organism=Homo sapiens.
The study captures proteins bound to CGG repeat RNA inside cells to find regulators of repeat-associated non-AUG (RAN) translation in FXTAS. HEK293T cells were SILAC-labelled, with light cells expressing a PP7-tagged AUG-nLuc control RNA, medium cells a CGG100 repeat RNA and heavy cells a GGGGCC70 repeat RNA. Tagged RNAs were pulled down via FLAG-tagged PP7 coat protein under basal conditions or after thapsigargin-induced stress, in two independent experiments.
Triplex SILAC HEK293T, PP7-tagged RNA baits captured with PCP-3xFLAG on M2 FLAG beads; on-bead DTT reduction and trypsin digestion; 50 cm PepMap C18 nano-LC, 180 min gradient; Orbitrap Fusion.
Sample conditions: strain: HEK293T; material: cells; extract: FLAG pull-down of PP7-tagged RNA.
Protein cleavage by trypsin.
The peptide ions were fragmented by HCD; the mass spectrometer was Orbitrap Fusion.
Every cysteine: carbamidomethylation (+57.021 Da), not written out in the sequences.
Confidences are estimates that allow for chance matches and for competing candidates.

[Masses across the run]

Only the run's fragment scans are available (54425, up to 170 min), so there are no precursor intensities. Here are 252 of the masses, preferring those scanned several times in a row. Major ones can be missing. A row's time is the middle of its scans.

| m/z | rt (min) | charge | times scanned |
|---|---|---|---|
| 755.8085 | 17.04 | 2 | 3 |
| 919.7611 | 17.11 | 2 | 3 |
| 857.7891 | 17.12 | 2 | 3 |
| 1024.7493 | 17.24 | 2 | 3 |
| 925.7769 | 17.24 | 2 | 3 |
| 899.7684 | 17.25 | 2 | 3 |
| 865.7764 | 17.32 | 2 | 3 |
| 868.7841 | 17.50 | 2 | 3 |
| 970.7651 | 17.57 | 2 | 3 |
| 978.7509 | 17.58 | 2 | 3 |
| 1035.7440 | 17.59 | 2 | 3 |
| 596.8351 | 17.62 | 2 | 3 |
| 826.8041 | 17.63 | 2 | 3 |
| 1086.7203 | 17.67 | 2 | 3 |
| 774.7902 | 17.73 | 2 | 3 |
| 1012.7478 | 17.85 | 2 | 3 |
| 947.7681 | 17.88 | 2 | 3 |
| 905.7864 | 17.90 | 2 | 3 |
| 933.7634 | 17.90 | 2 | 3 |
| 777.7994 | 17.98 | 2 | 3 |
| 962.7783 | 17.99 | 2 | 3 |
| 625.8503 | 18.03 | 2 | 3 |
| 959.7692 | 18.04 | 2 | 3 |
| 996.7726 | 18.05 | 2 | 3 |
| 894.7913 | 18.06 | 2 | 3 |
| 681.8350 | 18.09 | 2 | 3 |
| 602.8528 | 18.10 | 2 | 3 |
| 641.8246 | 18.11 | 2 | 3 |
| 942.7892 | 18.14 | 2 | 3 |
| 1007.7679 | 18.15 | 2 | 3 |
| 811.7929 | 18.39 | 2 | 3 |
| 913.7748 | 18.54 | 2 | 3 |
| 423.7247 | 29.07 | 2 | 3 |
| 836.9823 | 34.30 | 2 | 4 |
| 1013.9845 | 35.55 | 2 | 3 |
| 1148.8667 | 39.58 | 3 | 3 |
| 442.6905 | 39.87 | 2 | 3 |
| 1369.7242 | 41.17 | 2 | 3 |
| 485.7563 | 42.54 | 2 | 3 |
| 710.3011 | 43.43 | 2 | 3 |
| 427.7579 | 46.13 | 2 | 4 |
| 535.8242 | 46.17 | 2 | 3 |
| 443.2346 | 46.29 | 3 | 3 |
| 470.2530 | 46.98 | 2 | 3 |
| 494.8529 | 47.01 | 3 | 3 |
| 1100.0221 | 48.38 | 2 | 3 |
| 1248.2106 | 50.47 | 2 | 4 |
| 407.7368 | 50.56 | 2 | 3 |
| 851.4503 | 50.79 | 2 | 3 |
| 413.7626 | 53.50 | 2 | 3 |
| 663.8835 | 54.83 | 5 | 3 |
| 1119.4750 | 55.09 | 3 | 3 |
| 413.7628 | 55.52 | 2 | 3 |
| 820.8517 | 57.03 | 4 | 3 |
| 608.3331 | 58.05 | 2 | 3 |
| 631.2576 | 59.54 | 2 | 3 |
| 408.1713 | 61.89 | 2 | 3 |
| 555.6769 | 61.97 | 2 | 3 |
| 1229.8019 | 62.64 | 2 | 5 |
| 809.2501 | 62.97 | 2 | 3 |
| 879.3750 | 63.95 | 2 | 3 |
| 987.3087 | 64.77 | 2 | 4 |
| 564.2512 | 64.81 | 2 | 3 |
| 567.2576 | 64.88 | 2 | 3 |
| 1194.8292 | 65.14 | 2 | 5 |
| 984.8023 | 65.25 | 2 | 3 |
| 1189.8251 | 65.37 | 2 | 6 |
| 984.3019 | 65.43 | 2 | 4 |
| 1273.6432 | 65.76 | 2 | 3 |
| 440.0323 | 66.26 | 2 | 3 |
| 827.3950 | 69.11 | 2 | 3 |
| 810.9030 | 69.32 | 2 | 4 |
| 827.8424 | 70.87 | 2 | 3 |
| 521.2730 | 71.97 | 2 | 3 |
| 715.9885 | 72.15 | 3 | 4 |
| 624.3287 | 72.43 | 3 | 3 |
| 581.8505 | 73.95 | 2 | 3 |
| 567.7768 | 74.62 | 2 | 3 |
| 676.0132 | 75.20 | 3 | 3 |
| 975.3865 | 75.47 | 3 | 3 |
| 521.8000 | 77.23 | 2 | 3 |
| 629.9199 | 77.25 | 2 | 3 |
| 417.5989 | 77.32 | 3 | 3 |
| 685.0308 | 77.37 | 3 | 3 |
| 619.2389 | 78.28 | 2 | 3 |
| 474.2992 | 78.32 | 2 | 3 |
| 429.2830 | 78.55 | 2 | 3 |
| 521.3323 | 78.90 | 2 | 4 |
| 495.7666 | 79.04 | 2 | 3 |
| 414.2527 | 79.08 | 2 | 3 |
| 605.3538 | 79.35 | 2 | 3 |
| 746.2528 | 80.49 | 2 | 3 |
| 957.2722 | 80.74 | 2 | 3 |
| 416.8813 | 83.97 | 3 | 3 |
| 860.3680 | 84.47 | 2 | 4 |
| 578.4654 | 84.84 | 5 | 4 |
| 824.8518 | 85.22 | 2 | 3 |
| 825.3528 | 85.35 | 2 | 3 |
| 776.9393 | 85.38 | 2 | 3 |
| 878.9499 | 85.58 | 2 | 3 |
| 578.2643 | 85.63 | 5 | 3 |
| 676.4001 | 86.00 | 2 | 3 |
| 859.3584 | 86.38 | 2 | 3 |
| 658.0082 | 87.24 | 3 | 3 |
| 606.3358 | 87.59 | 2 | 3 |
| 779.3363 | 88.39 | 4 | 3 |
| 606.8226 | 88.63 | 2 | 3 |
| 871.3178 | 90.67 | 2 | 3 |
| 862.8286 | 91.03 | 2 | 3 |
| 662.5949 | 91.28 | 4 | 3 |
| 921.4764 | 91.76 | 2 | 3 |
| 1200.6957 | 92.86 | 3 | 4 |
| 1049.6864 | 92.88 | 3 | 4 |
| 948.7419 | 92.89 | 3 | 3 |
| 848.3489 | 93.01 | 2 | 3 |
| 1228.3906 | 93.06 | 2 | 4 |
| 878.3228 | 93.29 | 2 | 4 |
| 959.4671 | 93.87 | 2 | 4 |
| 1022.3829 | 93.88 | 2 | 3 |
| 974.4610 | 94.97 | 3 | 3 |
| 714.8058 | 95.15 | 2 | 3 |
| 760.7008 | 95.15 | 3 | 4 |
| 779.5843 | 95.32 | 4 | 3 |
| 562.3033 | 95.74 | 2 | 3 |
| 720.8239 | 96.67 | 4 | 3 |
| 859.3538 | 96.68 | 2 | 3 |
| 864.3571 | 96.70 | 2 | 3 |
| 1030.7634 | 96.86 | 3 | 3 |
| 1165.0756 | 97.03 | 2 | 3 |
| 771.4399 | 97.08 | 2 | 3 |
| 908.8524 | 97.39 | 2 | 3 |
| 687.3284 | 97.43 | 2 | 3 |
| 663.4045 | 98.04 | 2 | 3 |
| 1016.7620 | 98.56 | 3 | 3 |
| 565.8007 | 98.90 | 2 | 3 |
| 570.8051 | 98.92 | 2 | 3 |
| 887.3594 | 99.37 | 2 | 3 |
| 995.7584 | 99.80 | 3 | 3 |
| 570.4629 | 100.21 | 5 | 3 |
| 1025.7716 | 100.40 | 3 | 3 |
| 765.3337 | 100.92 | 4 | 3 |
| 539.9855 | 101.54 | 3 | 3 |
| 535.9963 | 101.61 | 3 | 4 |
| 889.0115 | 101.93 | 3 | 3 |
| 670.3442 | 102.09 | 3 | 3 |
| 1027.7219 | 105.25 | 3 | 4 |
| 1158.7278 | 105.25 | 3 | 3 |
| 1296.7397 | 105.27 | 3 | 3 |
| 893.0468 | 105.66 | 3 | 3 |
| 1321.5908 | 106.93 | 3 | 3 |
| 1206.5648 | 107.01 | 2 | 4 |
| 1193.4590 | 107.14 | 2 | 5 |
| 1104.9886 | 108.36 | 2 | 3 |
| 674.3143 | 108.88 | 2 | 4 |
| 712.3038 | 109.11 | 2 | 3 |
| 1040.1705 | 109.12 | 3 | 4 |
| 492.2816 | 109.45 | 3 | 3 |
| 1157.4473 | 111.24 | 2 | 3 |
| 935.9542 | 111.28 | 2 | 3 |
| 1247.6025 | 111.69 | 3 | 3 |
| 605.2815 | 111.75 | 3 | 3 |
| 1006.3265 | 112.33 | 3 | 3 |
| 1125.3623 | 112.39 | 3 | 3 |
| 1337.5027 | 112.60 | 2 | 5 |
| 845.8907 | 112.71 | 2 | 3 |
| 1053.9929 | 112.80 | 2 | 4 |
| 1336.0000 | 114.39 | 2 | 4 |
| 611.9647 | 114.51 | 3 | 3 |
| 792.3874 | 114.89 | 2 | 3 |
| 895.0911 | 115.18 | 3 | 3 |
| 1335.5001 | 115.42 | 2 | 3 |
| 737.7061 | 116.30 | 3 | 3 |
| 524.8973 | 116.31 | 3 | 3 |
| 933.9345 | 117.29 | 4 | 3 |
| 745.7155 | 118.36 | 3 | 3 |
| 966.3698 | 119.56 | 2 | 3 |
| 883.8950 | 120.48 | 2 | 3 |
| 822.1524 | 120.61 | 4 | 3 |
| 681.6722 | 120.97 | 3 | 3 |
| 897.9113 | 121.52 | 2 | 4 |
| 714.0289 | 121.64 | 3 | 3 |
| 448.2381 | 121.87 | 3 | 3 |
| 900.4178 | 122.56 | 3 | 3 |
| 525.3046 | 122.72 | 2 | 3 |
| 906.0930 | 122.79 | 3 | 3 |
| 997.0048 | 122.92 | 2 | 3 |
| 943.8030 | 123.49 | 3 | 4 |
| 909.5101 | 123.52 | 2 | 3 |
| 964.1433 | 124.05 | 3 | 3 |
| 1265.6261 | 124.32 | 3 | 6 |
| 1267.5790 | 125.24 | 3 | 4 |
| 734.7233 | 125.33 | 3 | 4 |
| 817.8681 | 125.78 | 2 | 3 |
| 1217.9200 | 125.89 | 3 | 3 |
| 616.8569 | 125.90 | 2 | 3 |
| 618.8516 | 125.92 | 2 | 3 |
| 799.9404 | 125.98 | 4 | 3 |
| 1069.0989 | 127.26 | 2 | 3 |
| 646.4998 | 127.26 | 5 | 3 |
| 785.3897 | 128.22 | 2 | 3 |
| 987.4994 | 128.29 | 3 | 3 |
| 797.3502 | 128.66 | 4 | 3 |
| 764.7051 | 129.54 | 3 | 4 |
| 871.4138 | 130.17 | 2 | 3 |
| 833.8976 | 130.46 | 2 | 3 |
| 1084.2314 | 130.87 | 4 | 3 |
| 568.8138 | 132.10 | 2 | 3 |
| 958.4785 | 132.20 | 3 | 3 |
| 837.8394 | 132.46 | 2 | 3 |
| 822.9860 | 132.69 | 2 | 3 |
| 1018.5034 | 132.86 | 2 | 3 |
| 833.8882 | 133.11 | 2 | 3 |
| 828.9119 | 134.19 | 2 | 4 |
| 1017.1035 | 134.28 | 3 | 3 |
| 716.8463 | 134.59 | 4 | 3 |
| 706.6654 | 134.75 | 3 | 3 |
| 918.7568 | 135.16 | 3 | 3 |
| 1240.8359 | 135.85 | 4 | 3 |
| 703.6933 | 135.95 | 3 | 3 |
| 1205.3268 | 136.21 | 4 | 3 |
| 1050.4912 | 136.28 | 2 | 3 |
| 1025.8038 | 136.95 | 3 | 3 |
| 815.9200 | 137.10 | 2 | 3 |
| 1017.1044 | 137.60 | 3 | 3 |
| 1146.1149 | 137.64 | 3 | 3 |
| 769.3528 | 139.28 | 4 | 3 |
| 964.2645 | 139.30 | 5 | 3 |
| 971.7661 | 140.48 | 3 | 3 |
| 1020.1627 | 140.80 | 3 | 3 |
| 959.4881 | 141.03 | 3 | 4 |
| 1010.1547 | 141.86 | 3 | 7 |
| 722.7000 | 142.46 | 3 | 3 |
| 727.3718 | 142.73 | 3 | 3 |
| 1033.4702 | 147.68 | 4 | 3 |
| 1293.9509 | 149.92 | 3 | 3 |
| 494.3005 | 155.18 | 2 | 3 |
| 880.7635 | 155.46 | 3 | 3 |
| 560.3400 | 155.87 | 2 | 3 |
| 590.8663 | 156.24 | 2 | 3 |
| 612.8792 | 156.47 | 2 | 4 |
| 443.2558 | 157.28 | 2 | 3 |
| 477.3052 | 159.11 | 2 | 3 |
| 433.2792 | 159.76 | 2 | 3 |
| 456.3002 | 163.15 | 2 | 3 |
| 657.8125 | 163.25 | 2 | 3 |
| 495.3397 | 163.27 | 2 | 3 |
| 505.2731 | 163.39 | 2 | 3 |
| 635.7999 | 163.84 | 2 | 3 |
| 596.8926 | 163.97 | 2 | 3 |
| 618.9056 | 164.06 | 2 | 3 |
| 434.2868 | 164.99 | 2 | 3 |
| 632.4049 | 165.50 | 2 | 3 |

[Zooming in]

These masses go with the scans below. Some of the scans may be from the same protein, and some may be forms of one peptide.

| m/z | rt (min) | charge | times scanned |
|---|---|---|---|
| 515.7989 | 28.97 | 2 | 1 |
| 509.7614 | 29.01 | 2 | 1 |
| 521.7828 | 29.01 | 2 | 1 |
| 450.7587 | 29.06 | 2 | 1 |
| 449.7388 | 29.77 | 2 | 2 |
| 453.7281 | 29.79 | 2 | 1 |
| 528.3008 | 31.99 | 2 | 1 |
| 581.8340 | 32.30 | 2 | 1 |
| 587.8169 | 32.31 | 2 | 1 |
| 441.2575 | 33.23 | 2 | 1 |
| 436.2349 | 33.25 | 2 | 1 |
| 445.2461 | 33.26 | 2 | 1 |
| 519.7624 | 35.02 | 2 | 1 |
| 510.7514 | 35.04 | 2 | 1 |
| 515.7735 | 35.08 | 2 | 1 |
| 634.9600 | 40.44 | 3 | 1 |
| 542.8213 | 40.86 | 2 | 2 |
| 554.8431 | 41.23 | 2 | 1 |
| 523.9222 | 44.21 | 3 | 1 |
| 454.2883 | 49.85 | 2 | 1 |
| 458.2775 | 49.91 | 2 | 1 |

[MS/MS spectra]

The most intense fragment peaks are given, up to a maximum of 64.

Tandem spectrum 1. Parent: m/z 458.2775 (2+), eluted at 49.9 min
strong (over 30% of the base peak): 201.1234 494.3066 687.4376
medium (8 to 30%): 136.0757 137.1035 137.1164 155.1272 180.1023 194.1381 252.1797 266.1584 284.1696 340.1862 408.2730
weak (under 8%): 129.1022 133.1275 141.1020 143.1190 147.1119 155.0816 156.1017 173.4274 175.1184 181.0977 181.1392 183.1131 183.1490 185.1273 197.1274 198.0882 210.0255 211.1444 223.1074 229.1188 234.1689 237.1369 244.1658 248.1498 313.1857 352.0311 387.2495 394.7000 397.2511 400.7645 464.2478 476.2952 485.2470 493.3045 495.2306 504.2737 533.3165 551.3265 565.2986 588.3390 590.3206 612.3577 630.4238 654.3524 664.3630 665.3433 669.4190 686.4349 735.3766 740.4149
Fragment annotation: y1-18 137.12, y1 155.13, int(PI-28) 183.15, int(GK[Label:13C(6)15N(2)]) 194.14, a2 201.12, int(PI) 211.14, b2 229.12, int(K[Label:13C(6)15N(2)]P) 234.17, y2-18 266.16, y2 284.17, int(PIE) 340.19, y3 397.25, y7^2 400.76, y4-18 476.30, y4 494.31, y6 687.44
Leading candidate: DIGK[Label:13C(6)15N(2)]PIEK[Label:13C(6)15N(2)]
ID confidence: 0.99
Alternatives: none in contention
Protein: Endothelial differentiation-related factor 1 (EDF1, O60869)

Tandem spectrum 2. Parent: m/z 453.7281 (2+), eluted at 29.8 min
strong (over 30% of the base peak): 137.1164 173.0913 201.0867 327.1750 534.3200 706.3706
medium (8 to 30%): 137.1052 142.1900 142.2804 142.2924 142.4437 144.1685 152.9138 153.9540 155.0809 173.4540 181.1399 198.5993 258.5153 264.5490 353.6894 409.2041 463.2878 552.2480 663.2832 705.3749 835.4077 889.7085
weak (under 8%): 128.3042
Fragment annotation: y1-18 137.12, a2 173.09, b2 201.09, y3 327.18, y7^2 353.69, y8-18^2 409.20, y4 463.29, y5 534.32, y7 706.37, y8 835.41
Leading candidate: AEGDAK[Label:13C(6)15N(2)]GDK[Label:13C(6)15N(2)]
ID confidence: 0.99
Alternatives: none in contention
Protein: Non-histone chromosomal protein HMG-17 (HMGN2, P05204)

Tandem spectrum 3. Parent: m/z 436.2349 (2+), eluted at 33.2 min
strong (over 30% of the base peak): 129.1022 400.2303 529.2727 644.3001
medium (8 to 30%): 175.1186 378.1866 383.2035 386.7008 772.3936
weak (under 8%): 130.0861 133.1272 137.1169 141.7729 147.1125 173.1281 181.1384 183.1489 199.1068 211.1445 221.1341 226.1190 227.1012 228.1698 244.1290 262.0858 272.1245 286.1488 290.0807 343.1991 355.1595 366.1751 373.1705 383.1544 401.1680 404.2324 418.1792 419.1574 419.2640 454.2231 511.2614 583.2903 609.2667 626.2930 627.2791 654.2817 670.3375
Fragment annotation: y1 175.12, int(EP-28) 199.11, b2-17 211.14, int(PQ) 226.12, int(EP) 227.10, b2 228.17, int(KD) 244.13, y2-17 286.15, b3 343.20, int(EPQ) 355.16, int(KDE) 373.17, y6-17^2 378.19, y3-17 383.20, y6^2 386.70, y3 400.23, y4-18 511.26, y4 529.27, y5-18 626.29, y5-17 627.28, y5 644.30, y6 772.39
Leading candidate: VKDEPQR
ID confidence: 0.99
Alternatives: none in contention
Protein: Non-histone chromosomal protein HMG-17 (HMGN2, P05204) (or a close relative)

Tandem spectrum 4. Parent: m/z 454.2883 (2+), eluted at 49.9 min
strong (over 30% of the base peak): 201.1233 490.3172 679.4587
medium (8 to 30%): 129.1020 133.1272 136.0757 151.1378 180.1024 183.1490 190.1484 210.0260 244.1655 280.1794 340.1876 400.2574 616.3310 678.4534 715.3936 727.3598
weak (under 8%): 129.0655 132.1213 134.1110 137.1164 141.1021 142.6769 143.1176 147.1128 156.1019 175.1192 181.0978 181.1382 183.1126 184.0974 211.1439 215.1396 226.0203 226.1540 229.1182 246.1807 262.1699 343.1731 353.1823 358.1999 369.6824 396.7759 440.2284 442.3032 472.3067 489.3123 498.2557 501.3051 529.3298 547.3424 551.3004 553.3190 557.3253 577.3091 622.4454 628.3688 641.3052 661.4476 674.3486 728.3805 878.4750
Relative to scan 1, this peptide measures about 7.98 Da lighter. The peaks in common include that scan's b2. Moved by the same mass, divided by the ion's charge: scan 1's y6 to 679.46, y7^2 to 396.78.
Fragment annotation: y1-18 133.13, y1-17 134.11, y1 151.14, int(PI-28) 183.15, int(GK[Label:2H(4)]) 190.15, a2 201.12, int(PI) 211.14, b2 229.12, y2-18 262.17, y2 280.18, int(PIE) 340.19, y7^2 396.78, y4-18 472.31, y4 490.32, y6-18 661.45, y6 679.46
Leading candidate: DIGK[Label:2H(4)]PIEK[Label:2H(4)]
ID confidence: 0.99
Alternatives: none in contention
Protein: Endothelial differentiation-related factor 1 (EDF1, O60869)

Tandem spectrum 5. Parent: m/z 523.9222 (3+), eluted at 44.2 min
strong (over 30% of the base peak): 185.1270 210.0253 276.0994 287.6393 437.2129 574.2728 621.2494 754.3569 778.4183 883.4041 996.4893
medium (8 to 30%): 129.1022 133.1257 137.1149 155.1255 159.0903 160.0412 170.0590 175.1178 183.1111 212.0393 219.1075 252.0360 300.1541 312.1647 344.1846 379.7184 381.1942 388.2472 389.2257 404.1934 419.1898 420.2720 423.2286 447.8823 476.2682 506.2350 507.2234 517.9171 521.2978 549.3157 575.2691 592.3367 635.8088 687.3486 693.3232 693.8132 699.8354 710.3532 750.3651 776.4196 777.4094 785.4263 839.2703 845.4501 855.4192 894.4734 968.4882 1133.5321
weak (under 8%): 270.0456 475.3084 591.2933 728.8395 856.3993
Fragment annotation: y1 185.13, y3^2 219.11, y4^2 287.64, y2 300.15, y5^2 344.18, y3 437.21, y10^3 447.88, parent-18^3 517.92, y4 574.27, b10^2 635.81, y5 687.35, b11^2 693.32, y11^2 728.84, b6 754.36, b7 883.40, a8 968.49, b8 996.49, b9 1133.53
Leading candidate: LDR[Label:13C(6)15N(4)]ETEELHHDR[Label:13C(6)15N(4)]
ID confidence: 0.99
Alternatives: none in contention
Protein: Endothelial differentiation-related factor 1 (EDF1, O60869)

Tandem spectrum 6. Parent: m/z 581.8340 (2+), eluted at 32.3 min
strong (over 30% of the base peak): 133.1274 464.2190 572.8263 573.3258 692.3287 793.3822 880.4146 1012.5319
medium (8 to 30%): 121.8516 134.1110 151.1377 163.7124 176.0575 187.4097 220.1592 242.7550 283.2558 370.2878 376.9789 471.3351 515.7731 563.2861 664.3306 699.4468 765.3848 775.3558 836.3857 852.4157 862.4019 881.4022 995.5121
Fragment annotation: y1-18 133.13, y1-17 134.11, y1 151.14, int(SK[Label:2H(4)]) 220.16, y2 283.26, y3 370.29, b4 464.22, y4 471.34, b5 563.29, parent-18^2 572.83, parent-17^2 573.33, a6 664.33, b6 692.33, y6 699.45, a7 765.38, b7-18 775.36, b7 793.38, a8 852.42, b8-18 862.40, b8 880.41, b9-17 995.51, b9 1012.53
Leading candidate: R[Label:13C(6)]GEDVETSK[Label:2H(4)]K[Label:2H(4)]
ID confidence: 0.99
Alternatives: none in contention
Protein: Endothelial differentiation-related factor 1 (EDF1, O60869)

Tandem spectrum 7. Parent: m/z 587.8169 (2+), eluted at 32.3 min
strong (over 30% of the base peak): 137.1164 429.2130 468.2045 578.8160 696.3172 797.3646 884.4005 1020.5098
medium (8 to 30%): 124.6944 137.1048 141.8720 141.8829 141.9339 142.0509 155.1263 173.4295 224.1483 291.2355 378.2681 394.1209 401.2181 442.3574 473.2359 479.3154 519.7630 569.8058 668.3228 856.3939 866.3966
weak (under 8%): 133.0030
Fragment annotation: y1-18 137.12, y1 155.13, int(SK[Label:13C(6)15N(2)]) 224.15, y2 291.24, y3 378.27, b4 468.20, y4 479.32, parent-18^2 578.82, a6 668.32, b6 696.32, b7 797.36, b8-18 866.40, b8 884.40, b9 1020.51
Leading candidate: R[Label:13C(6)15N(4)]GEDVETSK[Label:13C(6)15N(2)]K[Label:13C(6)15N(2)]
ID confidence: 0.99
Alternatives: none in contention
Protein: Endothelial differentiation-related factor 1 (EDF1, O60869)

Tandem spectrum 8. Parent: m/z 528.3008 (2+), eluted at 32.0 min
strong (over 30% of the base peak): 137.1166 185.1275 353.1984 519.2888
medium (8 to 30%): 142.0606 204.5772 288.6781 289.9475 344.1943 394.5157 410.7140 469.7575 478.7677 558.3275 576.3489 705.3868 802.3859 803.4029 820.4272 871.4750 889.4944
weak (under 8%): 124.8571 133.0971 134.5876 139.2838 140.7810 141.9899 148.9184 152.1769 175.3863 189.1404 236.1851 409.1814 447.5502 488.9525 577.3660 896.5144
Fragment annotation: y1 185.13, b2 236.19, y4^2 288.68, y5-18^2 344.19, y5^2 353.20, y6^2 410.71, y7-18^2 469.76, y7^2 478.77, y4 576.35, y5 705.39, b7 871.48
Leading candidate: VK[Label:13C(6)15N(2)]DEPQR[Label:13C(6)15N(4)]R[Label:13C(6)15N(4)]
ID confidence: 0.99
Alternatives: none in contention
Protein: Non-histone chromosomal protein HMG-17 (HMGN2, P05204) (or a close relative)

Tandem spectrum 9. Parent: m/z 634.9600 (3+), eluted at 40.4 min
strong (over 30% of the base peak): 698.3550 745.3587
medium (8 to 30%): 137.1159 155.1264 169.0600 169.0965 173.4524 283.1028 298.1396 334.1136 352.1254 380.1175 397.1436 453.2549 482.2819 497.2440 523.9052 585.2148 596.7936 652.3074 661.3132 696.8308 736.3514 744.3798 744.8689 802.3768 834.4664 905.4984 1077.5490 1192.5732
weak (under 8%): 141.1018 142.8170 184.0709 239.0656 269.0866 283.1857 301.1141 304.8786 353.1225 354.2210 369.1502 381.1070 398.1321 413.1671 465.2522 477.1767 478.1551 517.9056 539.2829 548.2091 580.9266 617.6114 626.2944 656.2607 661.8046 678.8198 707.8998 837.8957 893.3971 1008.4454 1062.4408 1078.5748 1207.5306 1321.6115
Fragment annotation: y1-18 137.12, y1 155.13, b2-18 169.06, b3-18 283.10, y2 283.19, int(PAE) 298.14, b3 301.11, y3 354.22, b4-18 397.14, b4-17 398.13, y8^2 453.25, y4-17 465.25, y4 482.28, y10^2 539.28, y12-17^2 652.31, y6 698.36, y14-17^2 736.35, y14^2 744.87, y7 834.47, y8 905.50, y10 1077.55
Leading candidate: EGNNPAENGDAK[Label:13C(6)15N(2)]TDQAQK[Label:13C(6)15N(2)]
ID confidence: 0.99
Alternatives: none in contention
Protein: Non-histone chromosomal protein HMG-17 (HMGN2, P05204)

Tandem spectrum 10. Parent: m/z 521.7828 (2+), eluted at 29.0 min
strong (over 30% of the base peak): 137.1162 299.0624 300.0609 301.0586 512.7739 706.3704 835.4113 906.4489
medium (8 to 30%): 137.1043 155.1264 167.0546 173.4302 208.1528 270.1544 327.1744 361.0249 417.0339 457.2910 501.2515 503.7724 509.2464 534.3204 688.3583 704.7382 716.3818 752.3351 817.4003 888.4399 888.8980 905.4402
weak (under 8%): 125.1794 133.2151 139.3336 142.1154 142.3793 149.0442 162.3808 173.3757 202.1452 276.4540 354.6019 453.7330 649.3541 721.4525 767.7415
Against scan 2, this peptide measures about 136.11 Da heavier. Recurring here: that scan's y3, y5, y7 and y8.
Fragment annotation: y1-18 137.12, y1 155.13, b2 208.15, y2 270.15, y3 327.17, y9^2 453.73, b5 509.25, parent-18^2 512.77, y5 534.32, y6 649.35, y7-18 688.36, y7 706.37, b7 716.38, y8-18 817.40, y8 835.41, b9 888.44, y9 906.45
Leading candidate: K[Label:13C(6)15N(2)]AEGDAK[Label:13C(6)15N(2)]GDK[Label:13C(6)15N(2)]
ID confidence: 0.99
Alternatives: none in contention
Protein: Non-histone chromosomal protein HMG-17 (HMGN2, P05204)

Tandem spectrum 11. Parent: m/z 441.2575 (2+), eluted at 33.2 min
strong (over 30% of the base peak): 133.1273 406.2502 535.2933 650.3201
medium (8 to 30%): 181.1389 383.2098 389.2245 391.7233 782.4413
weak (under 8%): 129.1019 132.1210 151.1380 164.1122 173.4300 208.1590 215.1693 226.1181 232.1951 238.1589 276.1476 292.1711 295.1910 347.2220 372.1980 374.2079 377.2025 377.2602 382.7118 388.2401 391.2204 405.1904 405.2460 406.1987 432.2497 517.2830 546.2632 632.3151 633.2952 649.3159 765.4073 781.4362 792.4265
Fragment annotation: y1-17 164.11, y1 181.14, b2-17 215.17, int(PQ) 226.12, b2 232.20, y2-17 292.17, b3 347.22, y6-17^2 383.21, y3-18 388.24, y3-17 389.22, y6^2 391.72, y3 406.25, parent-18^2 432.25, y4-18 517.28, y4 535.29, y5-18 632.32, y5-17 633.30, y5 650.32, y6-17 765.41, y6 782.44
Leading candidate: VK[Label:2H(4)]DEPQR[Label:13C(6)]
ID confidence: 0.99
Alternatives: none in contention
Protein: Non-histone chromosomal protein HMG-17 (HMGN2, P05204) (or a close relative)

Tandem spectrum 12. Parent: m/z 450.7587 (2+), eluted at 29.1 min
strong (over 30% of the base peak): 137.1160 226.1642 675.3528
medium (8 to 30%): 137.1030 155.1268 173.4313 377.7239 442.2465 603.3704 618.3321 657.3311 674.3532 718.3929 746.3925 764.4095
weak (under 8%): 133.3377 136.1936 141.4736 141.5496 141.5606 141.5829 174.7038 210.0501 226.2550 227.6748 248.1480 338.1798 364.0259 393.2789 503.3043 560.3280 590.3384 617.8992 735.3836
Fragment annotation: y1-18 137.12, y1 155.13, y2 226.16, b6^2 338.18, parent-17^2 442.25, b4 503.30, b5 560.33, b6 675.35, a7 718.39, b7 746.39
Leading candidate: R[Label:13C(6)15N(4)]K[Label:13C(6)15N(2)]AEGDAK[Label:13C(6)15N(2)]
ID confidence: 0.98
Alternatives: none in contention
Protein: Non-histone chromosomal protein HMG-17 (HMGN2, P05204)

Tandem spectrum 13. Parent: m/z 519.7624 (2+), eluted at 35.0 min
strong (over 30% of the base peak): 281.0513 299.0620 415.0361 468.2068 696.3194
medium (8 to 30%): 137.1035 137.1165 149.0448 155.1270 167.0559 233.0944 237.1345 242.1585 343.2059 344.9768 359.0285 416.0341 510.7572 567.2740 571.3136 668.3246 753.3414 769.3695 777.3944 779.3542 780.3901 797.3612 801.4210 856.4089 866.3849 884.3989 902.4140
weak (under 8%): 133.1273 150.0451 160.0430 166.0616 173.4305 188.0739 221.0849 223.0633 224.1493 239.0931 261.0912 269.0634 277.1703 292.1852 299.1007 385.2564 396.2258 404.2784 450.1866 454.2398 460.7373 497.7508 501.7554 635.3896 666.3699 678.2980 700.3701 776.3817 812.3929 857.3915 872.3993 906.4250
Compared with scan 7, this peptide measures about 136.11 Da lighter. Shared peaks include scan 7's b4, b6, b7, b8 and y1. Moved by the same mass: that scan's y3 to 242.16 (y2 here), y4 to 343.21 (y3 here).
Fragment annotation: y1-18 137.12, y1 155.13, y2-18 224.15, y2 242.16, y3 343.21, y4-18 454.24, b4 468.21, parent-18^2 510.76, b5 567.27, y5 571.31, y6-18 668.32, b6-18 678.30, b6 696.32, a7 769.37, b7-18 779.35, b7 797.36, b8-18 866.38, y8 872.40, b8 884.40
Leading candidate: R[Label:13C(6)15N(4)]GEDVETSK[Label:13C(6)15N(2)]
ID confidence: 0.99
Alternatives: none in contention
Protein: Endothelial differentiation-related factor 1 (EDF1, O60869)

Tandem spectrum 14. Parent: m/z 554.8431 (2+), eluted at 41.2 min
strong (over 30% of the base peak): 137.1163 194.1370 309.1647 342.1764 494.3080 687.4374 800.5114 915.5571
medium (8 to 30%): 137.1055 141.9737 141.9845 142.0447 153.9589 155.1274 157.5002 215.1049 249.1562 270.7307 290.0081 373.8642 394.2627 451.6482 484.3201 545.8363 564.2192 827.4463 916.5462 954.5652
Relative to scan 1, this peptide measures about 193.13 Da heavier. Shared peaks include that scan's y1, y4 and y6.
Fragment annotation: y1-18 137.12, y1 155.13, b2 194.14, b3 309.16, y4 494.31, parent-18^2 545.84, y6 687.44, y7 800.51, y8 915.56, b9 954.57
Leading candidate: GK[Label:13C(6)15N(2)]DIGK[Label:13C(6)15N(2)]PIEK[Label:13C(6)15N(2)]
ID confidence: 0.99
Alternatives: none in contention
Protein: Endothelial differentiation-related factor 1 (EDF1, O60869)

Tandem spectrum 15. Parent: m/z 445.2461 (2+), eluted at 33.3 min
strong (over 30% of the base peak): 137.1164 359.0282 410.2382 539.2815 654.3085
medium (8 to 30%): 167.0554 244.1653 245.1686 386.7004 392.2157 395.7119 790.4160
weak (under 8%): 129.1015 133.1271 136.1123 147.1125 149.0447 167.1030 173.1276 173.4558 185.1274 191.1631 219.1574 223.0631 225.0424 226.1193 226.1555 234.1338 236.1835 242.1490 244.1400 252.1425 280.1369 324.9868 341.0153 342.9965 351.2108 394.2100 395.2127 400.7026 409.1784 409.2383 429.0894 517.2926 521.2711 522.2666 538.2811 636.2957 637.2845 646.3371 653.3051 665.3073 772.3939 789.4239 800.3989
Against scan 8, the neutral mass is about 166.11 Da lighter. Recurring here: that scan's b2 and y1. Moved by the same mass, divided by the ion's charge: scan 8's y4 to 410.24 (y3 here), y5 to 539.28 (y4 here), y7^2 to 395.71 (y6^2 here).
Fragment annotation: y1 185.13, b2-17 219.16, int(PQ) 226.12, b2 236.18, int(K[Label:13C(6)15N(2)]D) 252.14, b3 351.21, y6^2 395.71, y3 410.24, y4-18 521.27, y4 539.28, y5-18 636.30, y5-17 637.28, y5 654.31, y6 790.42
Leading candidate: VK[Label:13C(6)15N(2)]DEPQR[Label:13C(6)15N(4)]
ID confidence: 0.99
Alternatives: none in contention
Protein: Non-histone chromosomal protein HMG-17 (HMGN2, P05204) (or a close relative)

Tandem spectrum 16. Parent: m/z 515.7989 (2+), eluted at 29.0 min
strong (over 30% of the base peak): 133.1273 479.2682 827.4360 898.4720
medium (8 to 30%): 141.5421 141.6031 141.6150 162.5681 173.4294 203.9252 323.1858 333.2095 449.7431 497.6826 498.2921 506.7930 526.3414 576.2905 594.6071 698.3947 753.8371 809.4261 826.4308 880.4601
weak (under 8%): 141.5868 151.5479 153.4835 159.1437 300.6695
Fragment annotation: y1-18 133.13, y3 323.19, b3 333.21, y9^2 449.74, parent-18^2 506.79, y5 526.34, b6 576.29, y7 698.39, y8-18 809.43, y8 827.44, b9 880.46, y9 898.47
Leading candidate: K[Label:2H(4)]AEGDAK[Label:2H(4)]GDK[Label:2H(4)]
ID confidence: 0.99
Alternatives: none in contention
Protein: Non-histone chromosomal protein HMG-17 (HMGN2, P05204)

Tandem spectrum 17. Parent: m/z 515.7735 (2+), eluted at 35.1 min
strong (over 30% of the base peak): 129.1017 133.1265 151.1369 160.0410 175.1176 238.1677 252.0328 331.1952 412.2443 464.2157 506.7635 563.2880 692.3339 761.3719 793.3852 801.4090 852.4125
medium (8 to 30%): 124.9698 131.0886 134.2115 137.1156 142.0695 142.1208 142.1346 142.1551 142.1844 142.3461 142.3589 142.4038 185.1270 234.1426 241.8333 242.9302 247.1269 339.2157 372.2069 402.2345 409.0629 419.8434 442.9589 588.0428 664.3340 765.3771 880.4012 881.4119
Relative to scan 6, this peptide measures about 132.12 Da lighter. Shared peaks include that scan's b4, b5, b6, b7, b8 and y1. Moved by the same mass: that scan's y3 to 238.17 (y2 here), y4 to 339.22 (y3 here).
Fragment annotation: y1-18 133.13, y1 151.14, y2 238.17, y3 339.22, b4 464.22, parent-18^2 506.76, b5 563.29, y6-18 664.33, b6 692.33, a7 765.38, b7 793.39, a8 852.41, b8 880.40, b8 13C 881.41
Leading candidate: R[Label:13C(6)]GEDVETSK[Label:2H(4)]
ID confidence: 0.99
Alternatives: none in contention
Protein: Endothelial differentiation-related factor 1 (EDF1, O60869)

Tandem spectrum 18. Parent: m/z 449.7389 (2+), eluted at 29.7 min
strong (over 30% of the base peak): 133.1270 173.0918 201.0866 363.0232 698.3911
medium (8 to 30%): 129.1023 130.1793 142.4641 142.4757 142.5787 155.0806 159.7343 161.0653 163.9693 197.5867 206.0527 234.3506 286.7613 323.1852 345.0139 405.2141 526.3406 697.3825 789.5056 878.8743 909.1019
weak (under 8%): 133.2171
Fragment annotation: y1-18 133.13, a2 173.09, b2 201.09, y3 323.19, y8-18^2 405.21, y5 526.34, y7 698.39
Leading candidate: AEGDAK[Label:2H(4)]GDK[Label:2H(4)]
ID confidence: 0.40
Alternatives: none in contention
Protein: Non-histone chromosomal protein HMG-17 (HMGN2, P05204), if the peptide is right

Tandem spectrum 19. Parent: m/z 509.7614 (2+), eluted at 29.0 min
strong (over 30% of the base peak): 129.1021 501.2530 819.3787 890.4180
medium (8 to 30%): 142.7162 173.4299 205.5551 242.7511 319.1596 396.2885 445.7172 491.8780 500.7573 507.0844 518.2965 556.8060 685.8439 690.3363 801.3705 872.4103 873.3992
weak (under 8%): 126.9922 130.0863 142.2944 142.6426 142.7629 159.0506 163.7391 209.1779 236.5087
Fragment annotation: y1-18 129.10, y1-17 130.09, y3 319.16, y9^2 445.72, parent-18^2 500.76, parent-17^2 501.25, y5 518.30, y7 690.34, y8-18 801.37, y8 819.38, b9 872.41, y9-17 873.40, y9 890.42
Leading candidate: KAEGDAKGDK
ID confidence: 0.99
Alternatives: none in contention
Protein: Non-histone chromosomal protein HMG-17 (HMGN2, P05204)

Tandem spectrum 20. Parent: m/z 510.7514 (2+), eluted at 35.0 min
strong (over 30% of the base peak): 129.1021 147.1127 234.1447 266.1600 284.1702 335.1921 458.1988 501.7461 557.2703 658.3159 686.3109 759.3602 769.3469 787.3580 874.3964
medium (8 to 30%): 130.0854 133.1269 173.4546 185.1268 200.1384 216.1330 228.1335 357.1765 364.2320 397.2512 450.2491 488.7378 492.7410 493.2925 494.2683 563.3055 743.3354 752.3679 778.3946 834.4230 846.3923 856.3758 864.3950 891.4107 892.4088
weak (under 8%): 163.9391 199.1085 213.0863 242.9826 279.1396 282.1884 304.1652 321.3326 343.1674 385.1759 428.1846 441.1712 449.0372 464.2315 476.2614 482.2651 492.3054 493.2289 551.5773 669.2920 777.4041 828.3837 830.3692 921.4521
Fragment annotation: y1-18 129.10, y1-17 130.09, y1 147.11, y2-18 216.13, y2 234.14, b5^2 279.14, y3 335.19, b7-18^2 385.18, b4-17 441.17, b4 458.20, y4 464.23, parent-18^2 501.75, b5 557.27, y5 563.31, a6 658.32, b6 686.31, a7 759.36, b7-18 769.35, b7 787.36, a8 846.39, b8-18 856.38, y8 864.40, b8 874.40
Leading candidate: RGEDVETSK
ID confidence: 0.99
Alternatives: none in contention
Protein: Endothelial differentiation-related factor 1 (EDF1, O60869)

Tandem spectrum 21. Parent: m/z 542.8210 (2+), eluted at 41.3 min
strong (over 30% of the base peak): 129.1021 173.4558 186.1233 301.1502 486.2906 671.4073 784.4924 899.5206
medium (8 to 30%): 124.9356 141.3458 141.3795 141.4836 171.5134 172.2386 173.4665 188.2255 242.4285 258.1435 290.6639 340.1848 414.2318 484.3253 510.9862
Fragment annotation: y1-18 129.10, b2 186.12, y2-18 258.14, b3 301.15, int(PIE) 340.18, b4 414.23, y4 486.29, y6 671.41, y7 784.49, y8 899.52
Leading candidate: GKDIGKPIEK
ID confidence: 0.90
Alternatives: none in contention
Protein: Endothelial differentiation-related factor 1 (EDF1, O60869)

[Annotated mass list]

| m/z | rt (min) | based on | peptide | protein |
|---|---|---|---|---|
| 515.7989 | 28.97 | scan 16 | K[Label:2H(4)]AEGDAK[Label:2H(4)]GDK[Label:2H(4)] | HMGN2 |
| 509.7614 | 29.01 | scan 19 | KAEGDAKGDK | HMGN2 |
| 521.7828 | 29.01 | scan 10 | K[Label:13C(6)15N(2)]AEGDAK[Label:13C(6)15N(2)]GDK[Label:13C(6)15N(2)] | HMGN2 |
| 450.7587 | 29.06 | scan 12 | R[Label:13C(6)15N(4)]K[Label:13C(6)15N(2)]AEGDAK[Label:13C(6)15N(2)] | HMGN2 |
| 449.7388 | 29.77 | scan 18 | AEGDAK[Label:2H(4)]GDK[Label:2H(4)] (only a guess) | HMGN2, if the peptide is right |
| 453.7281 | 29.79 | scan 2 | AEGDAK[Label:13C(6)15N(2)]GDK[Label:13C(6)15N(2)] | HMGN2 |
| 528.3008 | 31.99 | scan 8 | VK[Label:13C(6)15N(2)]DEPQR[Label:13C(6)15N(4)]R[Label:13C(6)15N(4)] | HMGN2 (or a close relative) |
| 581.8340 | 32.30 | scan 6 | R[Label:13C(6)]GEDVETSK[Label:2H(4)]K[Label:2H(4)] | EDF1 |
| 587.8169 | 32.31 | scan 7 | R[Label:13C(6)15N(4)]GEDVETSK[Label:13C(6)15N(2)]K[Label:13C(6)15N(2)] | EDF1 |
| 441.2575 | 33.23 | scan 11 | VK[Label:2H(4)]DEPQR[Label:13C(6)] | HMGN2 (or a close relative) |
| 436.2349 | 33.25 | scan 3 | VKDEPQR | HMGN2 (or a close relative) |
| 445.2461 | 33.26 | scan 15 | VK[Label:13C(6)15N(2)]DEPQR[Label:13C(6)15N(4)] | HMGN2 (or a close relative) |
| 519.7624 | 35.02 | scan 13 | R[Label:13C(6)15N(4)]GEDVETSK[Label:13C(6)15N(2)] | EDF1 |
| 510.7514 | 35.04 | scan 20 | RGEDVETSK | EDF1 |
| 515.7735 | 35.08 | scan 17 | R[Label:13C(6)]GEDVETSK[Label:2H(4)] | EDF1 |
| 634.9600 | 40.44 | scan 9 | EGNNPAENGDAK[Label:13C(6)15N(2)]TDQAQK[Label:13C(6)15N(2)] | HMGN2 |
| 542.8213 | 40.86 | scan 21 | GKDIGKPIEK | EDF1 |
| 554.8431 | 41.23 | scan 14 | GK[Label:13C(6)15N(2)]DIGK[Label:13C(6)15N(2)]PIEK[Label:13C(6)15N(2)] | EDF1 |
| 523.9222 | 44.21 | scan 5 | LDR[Label:13C(6)15N(4)]ETEELHHDR[Label:13C(6)15N(4)] | EDF1 |
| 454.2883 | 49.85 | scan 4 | DIGK[Label:2H(4)]PIEK[Label:2H(4)] | EDF1 |
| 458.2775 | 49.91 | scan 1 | DIGK[Label:13C(6)15N(2)]PIEK[Label:13C(6)15N(2)] | EDF1 |

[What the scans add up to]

- Scans 1, 4, 5, 6, 7, 13, 14, 17, 20 and 21: 5 peptides of Endothelial differentiation-related factor 1 (EDF1, O60869). These scans cover residues 34-43, 61-72 and 134-143 of its 148 residues.
- Scans 2, 3, 8, 9, 10, 11, 12, 15, 16 and 19: 6 peptides of Non-histone chromosomal protein HMG-17 (HMGN2, P05204). These scans cover residues 4-14, 17-24 and 65-82 of its 90 residues. 2 of the peptides could also come from a close relative. Scan 18 may belong here too.